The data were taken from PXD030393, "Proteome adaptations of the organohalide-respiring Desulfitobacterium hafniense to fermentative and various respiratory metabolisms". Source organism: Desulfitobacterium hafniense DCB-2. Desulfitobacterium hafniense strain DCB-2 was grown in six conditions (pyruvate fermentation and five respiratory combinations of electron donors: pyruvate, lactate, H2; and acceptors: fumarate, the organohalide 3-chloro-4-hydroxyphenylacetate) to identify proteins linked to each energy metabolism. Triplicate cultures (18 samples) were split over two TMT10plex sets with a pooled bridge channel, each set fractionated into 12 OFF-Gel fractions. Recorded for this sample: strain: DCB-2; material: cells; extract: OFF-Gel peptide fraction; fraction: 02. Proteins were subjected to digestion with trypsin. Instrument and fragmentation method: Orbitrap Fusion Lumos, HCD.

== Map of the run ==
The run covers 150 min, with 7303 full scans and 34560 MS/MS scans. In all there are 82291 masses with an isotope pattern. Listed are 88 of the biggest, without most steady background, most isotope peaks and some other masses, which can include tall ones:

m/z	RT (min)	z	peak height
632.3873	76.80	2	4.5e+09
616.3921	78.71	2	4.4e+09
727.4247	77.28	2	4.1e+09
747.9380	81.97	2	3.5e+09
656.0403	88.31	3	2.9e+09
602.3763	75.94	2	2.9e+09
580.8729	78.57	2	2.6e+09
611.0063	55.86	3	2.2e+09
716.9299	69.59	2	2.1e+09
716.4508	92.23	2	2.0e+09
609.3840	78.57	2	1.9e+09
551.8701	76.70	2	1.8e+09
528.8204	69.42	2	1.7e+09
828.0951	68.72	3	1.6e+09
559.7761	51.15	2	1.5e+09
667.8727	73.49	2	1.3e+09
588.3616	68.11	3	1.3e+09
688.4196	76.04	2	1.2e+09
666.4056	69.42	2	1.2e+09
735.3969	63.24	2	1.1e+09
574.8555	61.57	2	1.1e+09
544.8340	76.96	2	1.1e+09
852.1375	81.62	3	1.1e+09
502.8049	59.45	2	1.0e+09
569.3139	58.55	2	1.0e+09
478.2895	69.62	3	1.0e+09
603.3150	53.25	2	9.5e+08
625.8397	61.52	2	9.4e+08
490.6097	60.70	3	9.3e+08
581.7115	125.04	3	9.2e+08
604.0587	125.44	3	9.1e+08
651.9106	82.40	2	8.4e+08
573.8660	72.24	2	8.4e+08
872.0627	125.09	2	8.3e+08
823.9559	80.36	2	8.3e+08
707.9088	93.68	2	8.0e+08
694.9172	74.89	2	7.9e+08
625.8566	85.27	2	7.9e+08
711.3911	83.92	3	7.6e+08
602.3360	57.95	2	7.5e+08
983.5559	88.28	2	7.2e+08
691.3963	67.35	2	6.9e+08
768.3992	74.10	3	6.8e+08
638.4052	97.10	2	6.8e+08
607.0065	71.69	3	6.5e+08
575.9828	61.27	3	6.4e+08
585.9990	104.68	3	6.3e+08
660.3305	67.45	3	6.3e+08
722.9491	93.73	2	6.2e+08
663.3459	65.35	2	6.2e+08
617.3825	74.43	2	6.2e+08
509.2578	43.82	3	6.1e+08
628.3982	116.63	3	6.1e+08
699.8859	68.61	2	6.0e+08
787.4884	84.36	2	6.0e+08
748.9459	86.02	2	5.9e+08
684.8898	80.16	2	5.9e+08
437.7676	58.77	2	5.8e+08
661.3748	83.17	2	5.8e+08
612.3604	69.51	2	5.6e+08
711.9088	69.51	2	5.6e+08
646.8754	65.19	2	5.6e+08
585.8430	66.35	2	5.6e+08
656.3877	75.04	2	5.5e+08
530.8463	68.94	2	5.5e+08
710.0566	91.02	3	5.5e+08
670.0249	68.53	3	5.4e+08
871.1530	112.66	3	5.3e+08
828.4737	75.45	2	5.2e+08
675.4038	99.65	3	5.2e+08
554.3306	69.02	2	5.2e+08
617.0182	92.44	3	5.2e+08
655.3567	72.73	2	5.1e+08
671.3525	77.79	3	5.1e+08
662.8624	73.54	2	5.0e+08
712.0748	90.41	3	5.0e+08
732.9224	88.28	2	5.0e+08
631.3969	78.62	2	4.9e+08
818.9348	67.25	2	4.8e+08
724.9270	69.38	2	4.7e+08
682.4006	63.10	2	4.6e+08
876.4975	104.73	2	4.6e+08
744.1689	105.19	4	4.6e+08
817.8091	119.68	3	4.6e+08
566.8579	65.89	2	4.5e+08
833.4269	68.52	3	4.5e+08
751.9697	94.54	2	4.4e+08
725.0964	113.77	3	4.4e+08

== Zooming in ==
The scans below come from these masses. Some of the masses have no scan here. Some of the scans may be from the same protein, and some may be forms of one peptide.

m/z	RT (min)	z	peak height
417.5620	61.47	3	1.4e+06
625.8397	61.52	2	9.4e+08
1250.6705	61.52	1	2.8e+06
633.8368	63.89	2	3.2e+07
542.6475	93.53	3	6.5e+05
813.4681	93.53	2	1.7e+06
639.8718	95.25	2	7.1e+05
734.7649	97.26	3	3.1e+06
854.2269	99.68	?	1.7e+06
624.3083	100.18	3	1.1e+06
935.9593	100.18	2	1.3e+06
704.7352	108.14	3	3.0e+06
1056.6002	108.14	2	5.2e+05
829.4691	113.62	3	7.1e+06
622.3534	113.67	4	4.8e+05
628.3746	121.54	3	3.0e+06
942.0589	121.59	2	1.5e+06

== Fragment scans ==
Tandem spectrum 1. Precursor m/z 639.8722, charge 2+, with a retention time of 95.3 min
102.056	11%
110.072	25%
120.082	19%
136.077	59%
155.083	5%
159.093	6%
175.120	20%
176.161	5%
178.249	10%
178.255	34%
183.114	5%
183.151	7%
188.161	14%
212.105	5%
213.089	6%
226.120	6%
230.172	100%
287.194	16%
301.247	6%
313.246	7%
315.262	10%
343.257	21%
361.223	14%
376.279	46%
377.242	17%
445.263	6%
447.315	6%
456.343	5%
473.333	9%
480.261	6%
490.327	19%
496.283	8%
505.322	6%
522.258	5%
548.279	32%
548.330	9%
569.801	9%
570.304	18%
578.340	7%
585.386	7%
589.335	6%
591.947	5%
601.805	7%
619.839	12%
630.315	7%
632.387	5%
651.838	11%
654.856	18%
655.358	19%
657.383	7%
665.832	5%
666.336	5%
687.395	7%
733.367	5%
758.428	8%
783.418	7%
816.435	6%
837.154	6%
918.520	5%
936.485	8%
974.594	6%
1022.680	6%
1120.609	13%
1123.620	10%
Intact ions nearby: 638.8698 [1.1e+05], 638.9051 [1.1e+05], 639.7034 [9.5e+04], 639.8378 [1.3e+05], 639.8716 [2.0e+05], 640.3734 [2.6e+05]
What each peak is: {"y1 +R": 175.12, "y3 +SV": 361.22, "y8": 936.49, "b1 +(+229.16)-I": 343.26, "b2 +I": 456.34, "b3 +E": 585.39, "b6 +FAD": 918.52, "a1": 315.26, "imm. E": 102.06, "imm. F": 120.08, "cleaved tag": 230.17}
Top hit: (+229.16)-IIEFADSVR (90%)

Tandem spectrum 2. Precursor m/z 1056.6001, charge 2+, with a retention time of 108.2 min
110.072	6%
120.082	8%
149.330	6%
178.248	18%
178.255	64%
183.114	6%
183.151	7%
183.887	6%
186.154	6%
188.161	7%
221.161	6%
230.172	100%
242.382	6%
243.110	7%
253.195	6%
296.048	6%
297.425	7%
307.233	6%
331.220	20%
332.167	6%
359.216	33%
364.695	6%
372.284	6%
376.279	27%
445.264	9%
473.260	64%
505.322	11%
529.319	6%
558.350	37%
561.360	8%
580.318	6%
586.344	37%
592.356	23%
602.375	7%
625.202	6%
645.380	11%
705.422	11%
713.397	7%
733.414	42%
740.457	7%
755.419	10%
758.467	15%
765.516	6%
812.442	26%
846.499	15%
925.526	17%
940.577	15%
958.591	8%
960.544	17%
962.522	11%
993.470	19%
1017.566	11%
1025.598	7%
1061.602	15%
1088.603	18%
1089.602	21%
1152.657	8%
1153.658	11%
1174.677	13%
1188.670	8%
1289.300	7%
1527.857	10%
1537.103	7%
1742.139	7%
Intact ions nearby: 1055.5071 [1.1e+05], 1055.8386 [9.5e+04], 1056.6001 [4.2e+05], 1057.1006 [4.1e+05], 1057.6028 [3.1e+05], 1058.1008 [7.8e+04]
What each peak is: {"y1 +K(+229.16)": 376.28, "y2 +E": 505.32, "y3 +S": 592.36, "y4 +Y": 755.42, "y5 +G": 812.44, "y6 +L": 925.53, "y9 +GAV": 1152.66, "b1 +(+229.16)-E": 359.22, "b2 +N": 473.26, "b3 +I": 586.34, "b4 +F": 733.41, "b5 +L": 846.50, "b6 +N": 960.54, "b7 +G": 1017.57, "b8 +A": 1088.60, "a1": 331.22, "a2": 445.26, "a3": 558.35, "a4": 705.42, "int NGA": 243.11, "imm. F": 120.08, "cleaved tag": 230.17, "b8 13C": 1089.60, "y9 13C": 1153.66}
Top hit: (+229.16)-ENIFLNGAVLGYSEK(+229.16) (99%)

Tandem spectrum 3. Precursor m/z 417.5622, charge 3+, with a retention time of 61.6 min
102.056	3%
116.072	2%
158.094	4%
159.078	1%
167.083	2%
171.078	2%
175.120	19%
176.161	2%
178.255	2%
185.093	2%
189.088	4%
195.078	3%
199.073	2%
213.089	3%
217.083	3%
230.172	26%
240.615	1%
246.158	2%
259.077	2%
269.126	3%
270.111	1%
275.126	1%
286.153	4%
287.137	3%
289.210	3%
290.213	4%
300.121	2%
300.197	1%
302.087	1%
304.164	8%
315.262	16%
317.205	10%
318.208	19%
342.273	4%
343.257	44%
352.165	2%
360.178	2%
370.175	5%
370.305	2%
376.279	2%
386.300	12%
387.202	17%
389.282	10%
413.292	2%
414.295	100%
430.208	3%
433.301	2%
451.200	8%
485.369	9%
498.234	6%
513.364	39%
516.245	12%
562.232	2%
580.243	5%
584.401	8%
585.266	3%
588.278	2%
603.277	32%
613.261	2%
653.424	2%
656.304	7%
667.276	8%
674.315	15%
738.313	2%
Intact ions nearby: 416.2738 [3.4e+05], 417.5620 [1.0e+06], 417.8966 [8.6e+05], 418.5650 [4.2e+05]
What each peak is: {"y1 +R": 175.12, "y2 +E": 304.16, "y3 +M(+15.99)": 451.20, "y4 +E": 580.24, "y5 +S": 667.28, "y6 +A": 738.31, "b1 +(+229.16)-I": 343.26, "b2 +A": 414.30, "b3 +V": 513.36, "b4 +A": 584.40, "y1-NH3": 158.09, "y2-H2O": 286.15, "y2-NH3": 287.14, "y3-CH4SO": 387.20, "y4-CH4SO": 516.25, "y4-H2O": 562.23, "y5-CH4SO": 603.28, "y6-CH4SO": 674.32, "b5-H2O": 653.42, "a1": 315.26, "a2": 386.30, "a3": 485.37, "int AS": 159.08, "int SE-CO": 189.09, "int SE-H2O": 199.07, "int SE": 217.08, "imm. E": 102.06, "cleaved tag": 230.17}
Top hit: (+229.16)-IAVASEM(+15.99)ER (99%)

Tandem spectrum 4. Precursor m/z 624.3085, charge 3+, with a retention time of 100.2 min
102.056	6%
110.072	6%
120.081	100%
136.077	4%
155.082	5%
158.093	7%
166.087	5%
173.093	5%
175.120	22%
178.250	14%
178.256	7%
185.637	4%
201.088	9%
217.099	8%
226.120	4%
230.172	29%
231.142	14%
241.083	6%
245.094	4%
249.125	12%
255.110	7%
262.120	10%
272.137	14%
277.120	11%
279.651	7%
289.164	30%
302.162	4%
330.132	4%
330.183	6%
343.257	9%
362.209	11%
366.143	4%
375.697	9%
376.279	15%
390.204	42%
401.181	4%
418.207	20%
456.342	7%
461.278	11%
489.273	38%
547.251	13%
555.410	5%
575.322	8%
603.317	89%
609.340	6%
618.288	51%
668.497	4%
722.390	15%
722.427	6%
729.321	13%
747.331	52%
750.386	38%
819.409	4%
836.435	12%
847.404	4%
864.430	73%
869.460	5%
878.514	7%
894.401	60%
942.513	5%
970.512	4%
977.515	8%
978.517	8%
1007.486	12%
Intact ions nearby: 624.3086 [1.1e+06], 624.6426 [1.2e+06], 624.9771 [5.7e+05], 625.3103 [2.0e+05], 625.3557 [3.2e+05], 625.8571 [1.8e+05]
What each peak is: {"y1 +R": 175.12, "y2 +N": 289.16, "y3 +E": 418.21, "y4 +E": 547.25, "y5 +A": 618.29, "y6 +E": 747.33, "y7 +F": 894.40, "y8 +I": 1007.49, "b1 +(+229.16)-C(+57.02)": 390.20, "b2 +V": 489.27, "b3 +N": 603.32, "b4 +F": 750.39, "b5 +N": 864.43, "b6 +I": 977.52, "y1-NH3": 158.09, "y2-NH3": 272.14, "y3-NH3": 401.18, "y6-H2O": 729.32, "b5-NH3": 847.40, "a1": 362.21, "a2": 461.28, "a3": 575.32, "a4": 722.39, "a5": 836.44, "int EA-CO": 173.09, "int EA": 201.09, "int FE-CO": 249.13, "int NF": 262.12, "int FE": 277.12, "int EAE": 330.13, "imm. E": 102.06, "imm. F": 120.08, "cleaved tag": 230.17, "b6 13C": 978.52}
Top hit: (+229.16)-C(+57.02)VNFNIFEAEENR (99%)

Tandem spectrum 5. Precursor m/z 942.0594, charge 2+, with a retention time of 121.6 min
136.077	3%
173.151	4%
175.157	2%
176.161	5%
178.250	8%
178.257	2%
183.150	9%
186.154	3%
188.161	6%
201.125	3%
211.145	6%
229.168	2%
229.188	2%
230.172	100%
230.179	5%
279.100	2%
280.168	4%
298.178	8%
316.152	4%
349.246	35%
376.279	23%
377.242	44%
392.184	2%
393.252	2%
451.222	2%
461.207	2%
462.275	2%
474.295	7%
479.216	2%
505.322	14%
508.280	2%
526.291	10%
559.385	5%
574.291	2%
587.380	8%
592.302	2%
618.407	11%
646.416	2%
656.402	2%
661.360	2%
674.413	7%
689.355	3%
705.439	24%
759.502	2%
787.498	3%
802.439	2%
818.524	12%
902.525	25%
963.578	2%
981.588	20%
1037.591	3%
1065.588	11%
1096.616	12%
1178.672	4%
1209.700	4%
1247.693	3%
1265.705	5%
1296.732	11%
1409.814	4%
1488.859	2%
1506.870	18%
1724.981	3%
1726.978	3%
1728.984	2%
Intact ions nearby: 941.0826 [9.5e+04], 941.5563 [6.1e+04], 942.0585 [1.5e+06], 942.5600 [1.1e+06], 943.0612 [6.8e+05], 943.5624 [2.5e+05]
What each peak is: {"y1 +K(+229.16)": 376.28, "y2 +E": 505.32, "y3 +L": 618.41, "y4 +S": 705.44, "y5 +L": 818.52, "y6 +Y": 981.59, "y7 +D": 1096.62, "y8 +L": 1209.70, "y9 +S": 1296.73, "y10 +I": 1409.81, "y11 +P": 1506.87, "b1 +(+229.16)-F": 377.24, "b2 +P": 474.30, "b3 +I": 587.38, "b4 +S": 674.41, "b5 +L": 787.50, "b6 +D": 902.53, "b7 +Y": 1065.59, "b8 +L": 1178.67, "b9 +S": 1265.71, "y6-H2O": 963.58, "y11-H2O": 1488.86, "b4-H2O": 656.40, "b9-H2O": 1247.69, "a1": 349.25, "a3": 559.39, "a4": 646.42, "a5": 759.50, "a7": 1037.59, "int PI-CO": 183.15, "int IS": 201.13, "int PI": 211.15, "int DY": 279.10, "int PIS-H2O": 280.17, "int PIS": 298.18, "int SLD": 316.15, "int LDY": 392.18, "int SLDY": 479.22, "int PISLD": 526.29, "int PISLDY": 689.36, "imm. Y": 136.08, "cleaved tag": 230.17}
Top hit: (+229.16)-FPISLDYLSLEK(+229.16) (99%)

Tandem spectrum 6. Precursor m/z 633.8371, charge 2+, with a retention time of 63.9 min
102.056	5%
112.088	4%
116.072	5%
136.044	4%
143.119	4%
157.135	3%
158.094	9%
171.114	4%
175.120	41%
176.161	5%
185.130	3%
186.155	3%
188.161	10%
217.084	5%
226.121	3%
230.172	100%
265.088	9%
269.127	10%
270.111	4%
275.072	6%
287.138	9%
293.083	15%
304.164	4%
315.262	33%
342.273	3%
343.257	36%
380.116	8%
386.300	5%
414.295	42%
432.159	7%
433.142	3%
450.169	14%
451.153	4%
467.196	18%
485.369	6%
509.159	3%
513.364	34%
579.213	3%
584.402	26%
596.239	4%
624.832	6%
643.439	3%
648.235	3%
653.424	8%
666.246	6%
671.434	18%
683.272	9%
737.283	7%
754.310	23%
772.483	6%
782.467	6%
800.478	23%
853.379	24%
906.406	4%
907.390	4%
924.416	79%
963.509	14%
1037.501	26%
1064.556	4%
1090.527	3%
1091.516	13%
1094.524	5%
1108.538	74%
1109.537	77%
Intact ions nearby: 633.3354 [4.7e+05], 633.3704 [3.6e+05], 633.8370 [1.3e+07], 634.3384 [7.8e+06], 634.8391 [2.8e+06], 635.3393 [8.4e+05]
Compared with scan 3, the neutral mass is about 15.99 Da heavier. Recurring here: that scan's b1, b2, b3, b4, y1 and y2. Moved by the same mass: scan 3's y3 to 467.20, y4 to 596.24, y5 to 683.27, y6 to 754.31.
What each peak is: {"y1 +R": 175.12, "y2 +E": 304.16, "y3 +M(+31.99)": 467.20, "y4 +E": 596.24, "y5 +S": 683.27, "y6 +A": 754.31, "y7 +V": 853.38, "y8 +A": 924.42, "b1 +(+229.16)-I": 343.26, "b2 +A": 414.30, "b3 +V": 513.36, "b4 +A": 584.40, "b5 +S": 671.43, "b6 +E": 800.48, "b7 +M(+31.99)": 963.51, "y1-NH3": 158.09, "y2-NH3": 287.14, "y3-NH3": 450.17, "y4-NH3": 579.21, "y5-NH3": 666.25, "y6-NH3": 737.28, "y8-H2O": 906.41, "y8-NH3": 907.39, "b5-H2O": 653.42, "b6-H2O": 782.47, "a1": 315.26, "a2": 386.30, "a3": 485.37, "a5": 643.44, "a6": 772.48, "parent-H2O(2+)": 624.83, "int AV-CO": 143.12, "int AV": 171.11, "int SE": 217.08, "int EM(+31.99)-CO": 265.09, "int EM(+31.99)-H2O": 275.07, "int EM(+31.99)": 293.08, "int SEM(+31.99)": 380.12, "int ASEM(+31.99)": 451.15, "int SEM(+31.99)E": 509.16, "imm. E": 102.06, "imm. R-NH3": 112.09, "cleaved tag": 230.17}
Top hit: (+229.16)-IAVASEM(+31.99)ER (90%)

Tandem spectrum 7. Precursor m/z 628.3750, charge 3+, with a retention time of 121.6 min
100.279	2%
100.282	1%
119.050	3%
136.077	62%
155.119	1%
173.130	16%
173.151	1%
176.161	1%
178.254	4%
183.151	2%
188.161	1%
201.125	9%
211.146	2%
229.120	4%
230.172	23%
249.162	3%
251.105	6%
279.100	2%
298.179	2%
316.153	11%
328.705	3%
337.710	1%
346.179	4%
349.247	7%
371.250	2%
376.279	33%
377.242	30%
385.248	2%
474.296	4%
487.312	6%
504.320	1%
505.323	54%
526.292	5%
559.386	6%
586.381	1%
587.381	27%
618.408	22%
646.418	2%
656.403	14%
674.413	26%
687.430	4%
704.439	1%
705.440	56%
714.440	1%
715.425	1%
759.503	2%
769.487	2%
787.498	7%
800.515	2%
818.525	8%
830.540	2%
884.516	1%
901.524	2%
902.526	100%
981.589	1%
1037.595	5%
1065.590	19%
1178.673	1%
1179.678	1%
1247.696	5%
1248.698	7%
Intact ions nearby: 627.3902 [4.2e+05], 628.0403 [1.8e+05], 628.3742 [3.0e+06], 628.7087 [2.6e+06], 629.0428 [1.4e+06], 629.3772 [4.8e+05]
Same neutral mass as scan 5, at another charge and at about the same time. Recurring here: scan 5's b7, b8, y1, y2, y3, y4, y5 and y6.
What each peak is: {"y1 +K(+229.16)": 376.28, "y2 +E": 505.32, "y3 +L": 618.41, "y4 +S": 705.44, "y5 +L": 818.53, "y6 +Y": 981.59, "b1 +(+229.16)-F": 377.24, "b2 +P": 474.30, "b3 +I": 587.38, "b4 +S": 674.41, "b5 +L": 787.50, "b6 +D": 902.53, "b7 +Y": 1065.59, "b8 +L": 1178.67, "y2-H2O": 487.31, "y4-H2O": 687.43, "y5-H2O": 800.52, "b4-H2O": 656.40, "b5-H2O": 769.49, "b6-H2O": 884.52, "b9-H2O": 1247.70, "a1": 349.25, "a3": 559.39, "a4": 646.42, "a5": 759.50, "a7": 1037.60, "int IS-CO": 173.13, "int PI-CO": 183.15, "int IS": 201.13, "int PI": 211.15, "int LD": 229.12, "int DY-CO": 251.11, "int DY": 279.10, "int PIS": 298.18, "int SLD": 316.15, "int PISLD": 526.29, "imm. Y": 136.08, "cleaved tag": 230.17, "b8 13C": 1179.68, "b9-H2O 13C": 1248.70}
Top hit: (+229.16)-FPISLDYLSLEK(+229.16) (99%)

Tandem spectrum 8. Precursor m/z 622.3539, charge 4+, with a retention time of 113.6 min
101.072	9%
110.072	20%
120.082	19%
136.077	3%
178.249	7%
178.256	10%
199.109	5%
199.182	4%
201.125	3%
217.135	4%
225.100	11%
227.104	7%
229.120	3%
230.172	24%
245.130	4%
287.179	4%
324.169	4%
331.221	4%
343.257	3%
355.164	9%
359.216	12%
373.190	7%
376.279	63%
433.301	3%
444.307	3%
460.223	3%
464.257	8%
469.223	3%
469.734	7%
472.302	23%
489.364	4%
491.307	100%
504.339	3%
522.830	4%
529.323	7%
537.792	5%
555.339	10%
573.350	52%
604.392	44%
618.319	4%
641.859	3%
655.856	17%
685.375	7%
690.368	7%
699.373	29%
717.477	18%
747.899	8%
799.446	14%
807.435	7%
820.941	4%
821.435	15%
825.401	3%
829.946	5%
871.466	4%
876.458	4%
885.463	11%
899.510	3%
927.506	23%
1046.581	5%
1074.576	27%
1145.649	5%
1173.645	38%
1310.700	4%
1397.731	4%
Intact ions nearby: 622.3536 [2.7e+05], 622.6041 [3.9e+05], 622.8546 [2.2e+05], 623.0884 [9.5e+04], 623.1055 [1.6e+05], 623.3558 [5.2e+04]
What each peak is: {"y1 +K(+229.16)": 376.28, "y2 +D": 491.31, "y3 +L": 604.39, "y4 +L": 717.48, "b1 +(+229.16)-E": 359.22, "b2 +I": 472.30, "b3 +T": 573.35, "b5 +PE": 799.45, "b6 +Q": 927.51, "b7 +F": 1074.58, "b8 +V": 1173.65, "b9 +H": 1310.70, "b9(2+)": 655.86, "b10 +S": 1397.73, "b10(2+)": 699.37, "b11(2+) +P": 747.90, "b12(2+) +F": 821.44, "b13(2+) +Q": 885.46, "b3-H2O": 555.34, "b10-H2O(2+)": 690.37, "b13-H2O(2+)": 876.46, "a1": 331.22, "a2": 444.31, "a6": 899.51, "a7": 1046.58, "a8": 1145.65, "int TP": 199.11, "int LD-CO": 201.13, "int PF-CO": 217.14, "int HS": 225.10, "int PE": 227.10, "int LD": 229.12, "int PF": 245.13, "int VHS": 324.17, "int PEQ": 355.16, "int PFQ": 373.19, "int SPFQ": 460.22, "int HSPF": 469.22, "imm. Q": 101.07, "imm. H": 110.07, "imm. F": 120.08, "cleaved tag": 230.17}
Top hit: (+229.16)-EITPEQFVHSPFQLLDK(+229.16) (99%)

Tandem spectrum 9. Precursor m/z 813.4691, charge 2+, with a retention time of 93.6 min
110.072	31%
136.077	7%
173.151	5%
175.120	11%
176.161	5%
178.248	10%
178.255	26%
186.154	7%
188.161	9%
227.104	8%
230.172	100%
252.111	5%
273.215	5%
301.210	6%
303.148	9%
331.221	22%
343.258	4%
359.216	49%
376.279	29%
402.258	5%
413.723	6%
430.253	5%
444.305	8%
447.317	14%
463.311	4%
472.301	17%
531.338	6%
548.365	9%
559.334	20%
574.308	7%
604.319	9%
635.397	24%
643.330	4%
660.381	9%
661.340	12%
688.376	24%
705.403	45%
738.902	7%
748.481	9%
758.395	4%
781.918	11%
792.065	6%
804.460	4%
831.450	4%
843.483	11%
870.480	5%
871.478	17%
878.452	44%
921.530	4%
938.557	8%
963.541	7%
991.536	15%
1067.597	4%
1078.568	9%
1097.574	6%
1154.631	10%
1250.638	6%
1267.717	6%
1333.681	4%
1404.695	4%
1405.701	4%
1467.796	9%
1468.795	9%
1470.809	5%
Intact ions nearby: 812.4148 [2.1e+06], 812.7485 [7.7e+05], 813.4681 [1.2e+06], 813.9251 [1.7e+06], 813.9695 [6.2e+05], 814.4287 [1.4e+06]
What each peak is: {"y1 +K(+229.16)": 376.28, "y2 +A": 447.32, "y3 +T": 548.37, "y4 +S": 635.40, "y5 +I": 748.48, "y6 +W(+3.99)": 938.56, "y7 +E": 1067.60, "y8 +S": 1154.63, "y9 +L": 1267.72, "b1 +(+229.16)-E": 359.22, "b2 +L": 472.30, "b3 +S": 559.33, "b4 +E": 688.38, "b5 +W(+3.99)": 878.45, "b6 +I": 991.54, "b7 +S": 1078.57, "y6-NH3": 921.53, "a1": 331.22, "a2": 444.31, "a3": 531.34, "a4": 660.38, "a6": 963.54, "parent-H2O(2+)": 804.46, "cleaved tag": 230.17}
Top hit: (+229.16)-ELSEW(+3.99)ISTAK(+229.16) (90%)

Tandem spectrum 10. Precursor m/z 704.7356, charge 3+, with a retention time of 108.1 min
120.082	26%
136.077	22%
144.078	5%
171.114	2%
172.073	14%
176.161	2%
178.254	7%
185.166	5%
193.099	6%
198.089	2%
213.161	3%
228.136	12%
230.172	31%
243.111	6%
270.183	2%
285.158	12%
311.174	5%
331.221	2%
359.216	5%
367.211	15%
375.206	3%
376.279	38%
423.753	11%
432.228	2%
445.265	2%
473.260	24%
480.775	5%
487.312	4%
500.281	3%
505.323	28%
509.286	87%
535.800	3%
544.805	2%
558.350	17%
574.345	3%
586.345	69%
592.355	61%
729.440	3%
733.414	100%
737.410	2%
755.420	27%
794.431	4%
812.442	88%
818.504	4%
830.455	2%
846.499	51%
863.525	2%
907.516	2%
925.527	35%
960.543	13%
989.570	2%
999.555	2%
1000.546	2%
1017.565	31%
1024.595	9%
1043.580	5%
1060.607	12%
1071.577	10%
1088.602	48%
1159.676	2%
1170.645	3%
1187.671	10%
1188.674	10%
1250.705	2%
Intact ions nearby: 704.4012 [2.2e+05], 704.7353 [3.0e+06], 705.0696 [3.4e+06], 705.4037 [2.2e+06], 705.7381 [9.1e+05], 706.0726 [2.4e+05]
Same neutral mass as scan 2, in a different charge state and at about the same time. The peaks in common include that scan's b7, b8, y1, y2, y3, y4, y5 and y6.
What each peak is: {"y1 +K(+229.16)": 376.28, "y2 +E": 505.32, "y3 +S": 592.36, "y4 +Y": 755.42, "y5 +G": 812.44, "y6 +L": 925.53, "y7 +V": 1024.60, "b1 +(+229.16)-E": 359.22, "b2 +N": 473.26, "b3 +I": 586.35, "b4 +F": 733.41, "b5 +L": 846.50, "b6 +N": 960.54, "b7 +G": 1017.57, "b8 +A": 1088.60, "b9 +V": 1187.67, "y2-H2O": 487.31, "y3-H2O": 574.35, "y4-H2O": 737.41, "y5-H2O": 794.43, "y6-H2O": 907.52, "b7-H2O": 999.56, "b7-NH3": 1000.55, "b8-NH3": 1071.58, "b9-NH3": 1170.65, "a1": 331.22, "a2": 445.27, "a3": 558.35, "a5": 818.50, "a7": 989.57, "a8": 1060.61, "a9": 1159.68, "int NG-CO": 144.08, "int AV": 171.11, "int NG": 172.07, "int VL-CO": 185.17, "int VL": 213.16, "int NI": 228.14, "int NGA": 243.11, "int VLG": 270.18, "int LNG": 285.16, "int NIF": 375.21, "int FLNG": 432.23, "imm. F": 120.08, "imm. Y": 136.08, "cleaved tag": 230.17, "b9 13C": 1188.67}
Top hit: (+229.16)-ENIFLNGAVLGYSEK(+229.16) (99%)

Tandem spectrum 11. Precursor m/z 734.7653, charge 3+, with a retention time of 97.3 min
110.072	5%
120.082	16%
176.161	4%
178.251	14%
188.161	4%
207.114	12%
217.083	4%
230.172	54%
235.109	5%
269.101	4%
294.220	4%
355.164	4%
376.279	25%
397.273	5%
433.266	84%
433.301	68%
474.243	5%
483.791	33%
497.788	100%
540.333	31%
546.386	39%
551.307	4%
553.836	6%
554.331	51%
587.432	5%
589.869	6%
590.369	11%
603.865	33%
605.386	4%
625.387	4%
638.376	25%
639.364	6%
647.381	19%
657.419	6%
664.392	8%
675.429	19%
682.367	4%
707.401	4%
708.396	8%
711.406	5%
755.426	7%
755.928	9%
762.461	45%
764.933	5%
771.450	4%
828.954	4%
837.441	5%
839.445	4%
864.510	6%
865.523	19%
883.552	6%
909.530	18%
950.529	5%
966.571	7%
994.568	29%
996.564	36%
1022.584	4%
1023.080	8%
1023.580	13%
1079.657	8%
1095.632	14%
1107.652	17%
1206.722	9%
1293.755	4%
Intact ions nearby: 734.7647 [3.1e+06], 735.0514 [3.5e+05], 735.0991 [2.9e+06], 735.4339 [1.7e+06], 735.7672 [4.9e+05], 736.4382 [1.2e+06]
What each peak is: {"y1 +K(+229.16)": 376.28, "y2 +G": 433.30, "y3 +L": 546.39, "y4 +E": 675.43, "y5 +S": 762.46, "y6 +F": 909.53, "y7 +S": 996.56, "y8 +V": 1095.63, "b1 +(+229.16)-K(+229.16)": 587.43, "b1(2+)": 294.22, "b3 +YD": 865.52, "b3(2+)": 433.27, "b4 +E": 994.57, "b4(2+)": 497.79, "b5 +I": 1107.65, "b5(2+)": 554.33, "b6 +V": 1206.72, "b6(2+)": 603.87, "b7 +S": 1293.76, "b7(2+)": 647.38, "b10(2+) +FSE": 828.95, "y4-H2O": 657.42, "b7-H2O(2+)": 638.38, "b9-H2O(2+)": 755.43, "a4": 966.57, "a5": 1079.66, "int SF-CO": 207.11, "int SE": 217.08, "int SF": 235.11, "imm. F": 120.08, "cleaved tag": 230.17, "b9-H2O(2+) 13C": 755.93}
Top hit: (+229.16)-K(+229.16)YDEIVSFSELGK(+229.16) (99%)

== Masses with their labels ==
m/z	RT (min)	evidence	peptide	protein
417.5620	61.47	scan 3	(+229.16)-IAVASEM(+15.99)ER	Dinitrogenase iron-molybdenum cofactor biosynthesis protein (B8FRB1)
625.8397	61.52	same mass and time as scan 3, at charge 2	(+229.16)-IAVASEM(+15.99)ER	Dinitrogenase iron-molybdenum cofactor biosynthesis protein (B8FRB1)
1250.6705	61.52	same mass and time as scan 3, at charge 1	(+229.16)-IAVASEM(+15.99)ER	Dinitrogenase iron-molybdenum cofactor biosynthesis protein (B8FRB1)
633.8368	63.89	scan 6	(+229.16)-IAVASEM(+31.99)ER	Dinitrogenase iron-molybdenum cofactor biosynthesis protein (B8FRB1)
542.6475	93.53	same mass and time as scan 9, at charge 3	(+229.16)-ELSEW(+3.99)ISTAK(+229.16)	ABC transporter related (B8FVR6)
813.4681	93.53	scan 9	(+229.16)-ELSEW(+3.99)ISTAK(+229.16)	ABC transporter related (B8FVR6)
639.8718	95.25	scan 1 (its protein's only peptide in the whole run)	(+229.16)-IIEFADSVR	DSY1109 (rests on one peptide)
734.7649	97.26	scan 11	(+229.16)-K(+229.16)YDEIVSFSELGK(+229.16)	ABC transporter related (B8FVR6)
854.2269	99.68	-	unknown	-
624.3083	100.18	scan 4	(+229.16)-C(+57.02)VNFNIFEAEENR	Dinitrogenase iron-molybdenum cofactor biosynthesis protein (B8FRB1)
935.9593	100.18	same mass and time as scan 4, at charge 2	(+229.16)-C(+57.02)VNFNIFEAEENR	Dinitrogenase iron-molybdenum cofactor biosynthesis protein (B8FRB1)
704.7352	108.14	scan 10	(+229.16)-ENIFLNGAVLGYSEK(+229.16)	ABC transporter related (B8FVR6)
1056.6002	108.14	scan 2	(+229.16)-ENIFLNGAVLGYSEK(+229.16)	ABC transporter related (B8FVR6)
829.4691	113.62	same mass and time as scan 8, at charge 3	(+229.16)-EITPEQFVHSPFQLLDK(+229.16)	Flavin reductase like domain-containing protein (B8FV63)
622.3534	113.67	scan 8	(+229.16)-EITPEQFVHSPFQLLDK(+229.16)	Flavin reductase like domain-containing protein (B8FV63)
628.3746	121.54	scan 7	(+229.16)-FPISLDYLSLEK(+229.16)	ABC transporter related (B8FVR6)
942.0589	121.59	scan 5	(+229.16)-FPISLDYLSLEK(+229.16)	ABC transporter related (B8FVR6)

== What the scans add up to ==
- Scans 2, 5, 7, 9, 10 and 11: 4 peptides of ABC transporter related (Dhaf_4465, B8FVR6). These scans cover residues 112-126, 131-143, 496-507 and 633-642 of its 649 residues.
- Scans 3, 4 and 6: 2 peptides of Dinitrogenase iron-molybdenum cofactor biosynthesis protein (Dhaf_1986, B8FRB1). These scans cover residues 4-12 and 20-32 of its 119 residues.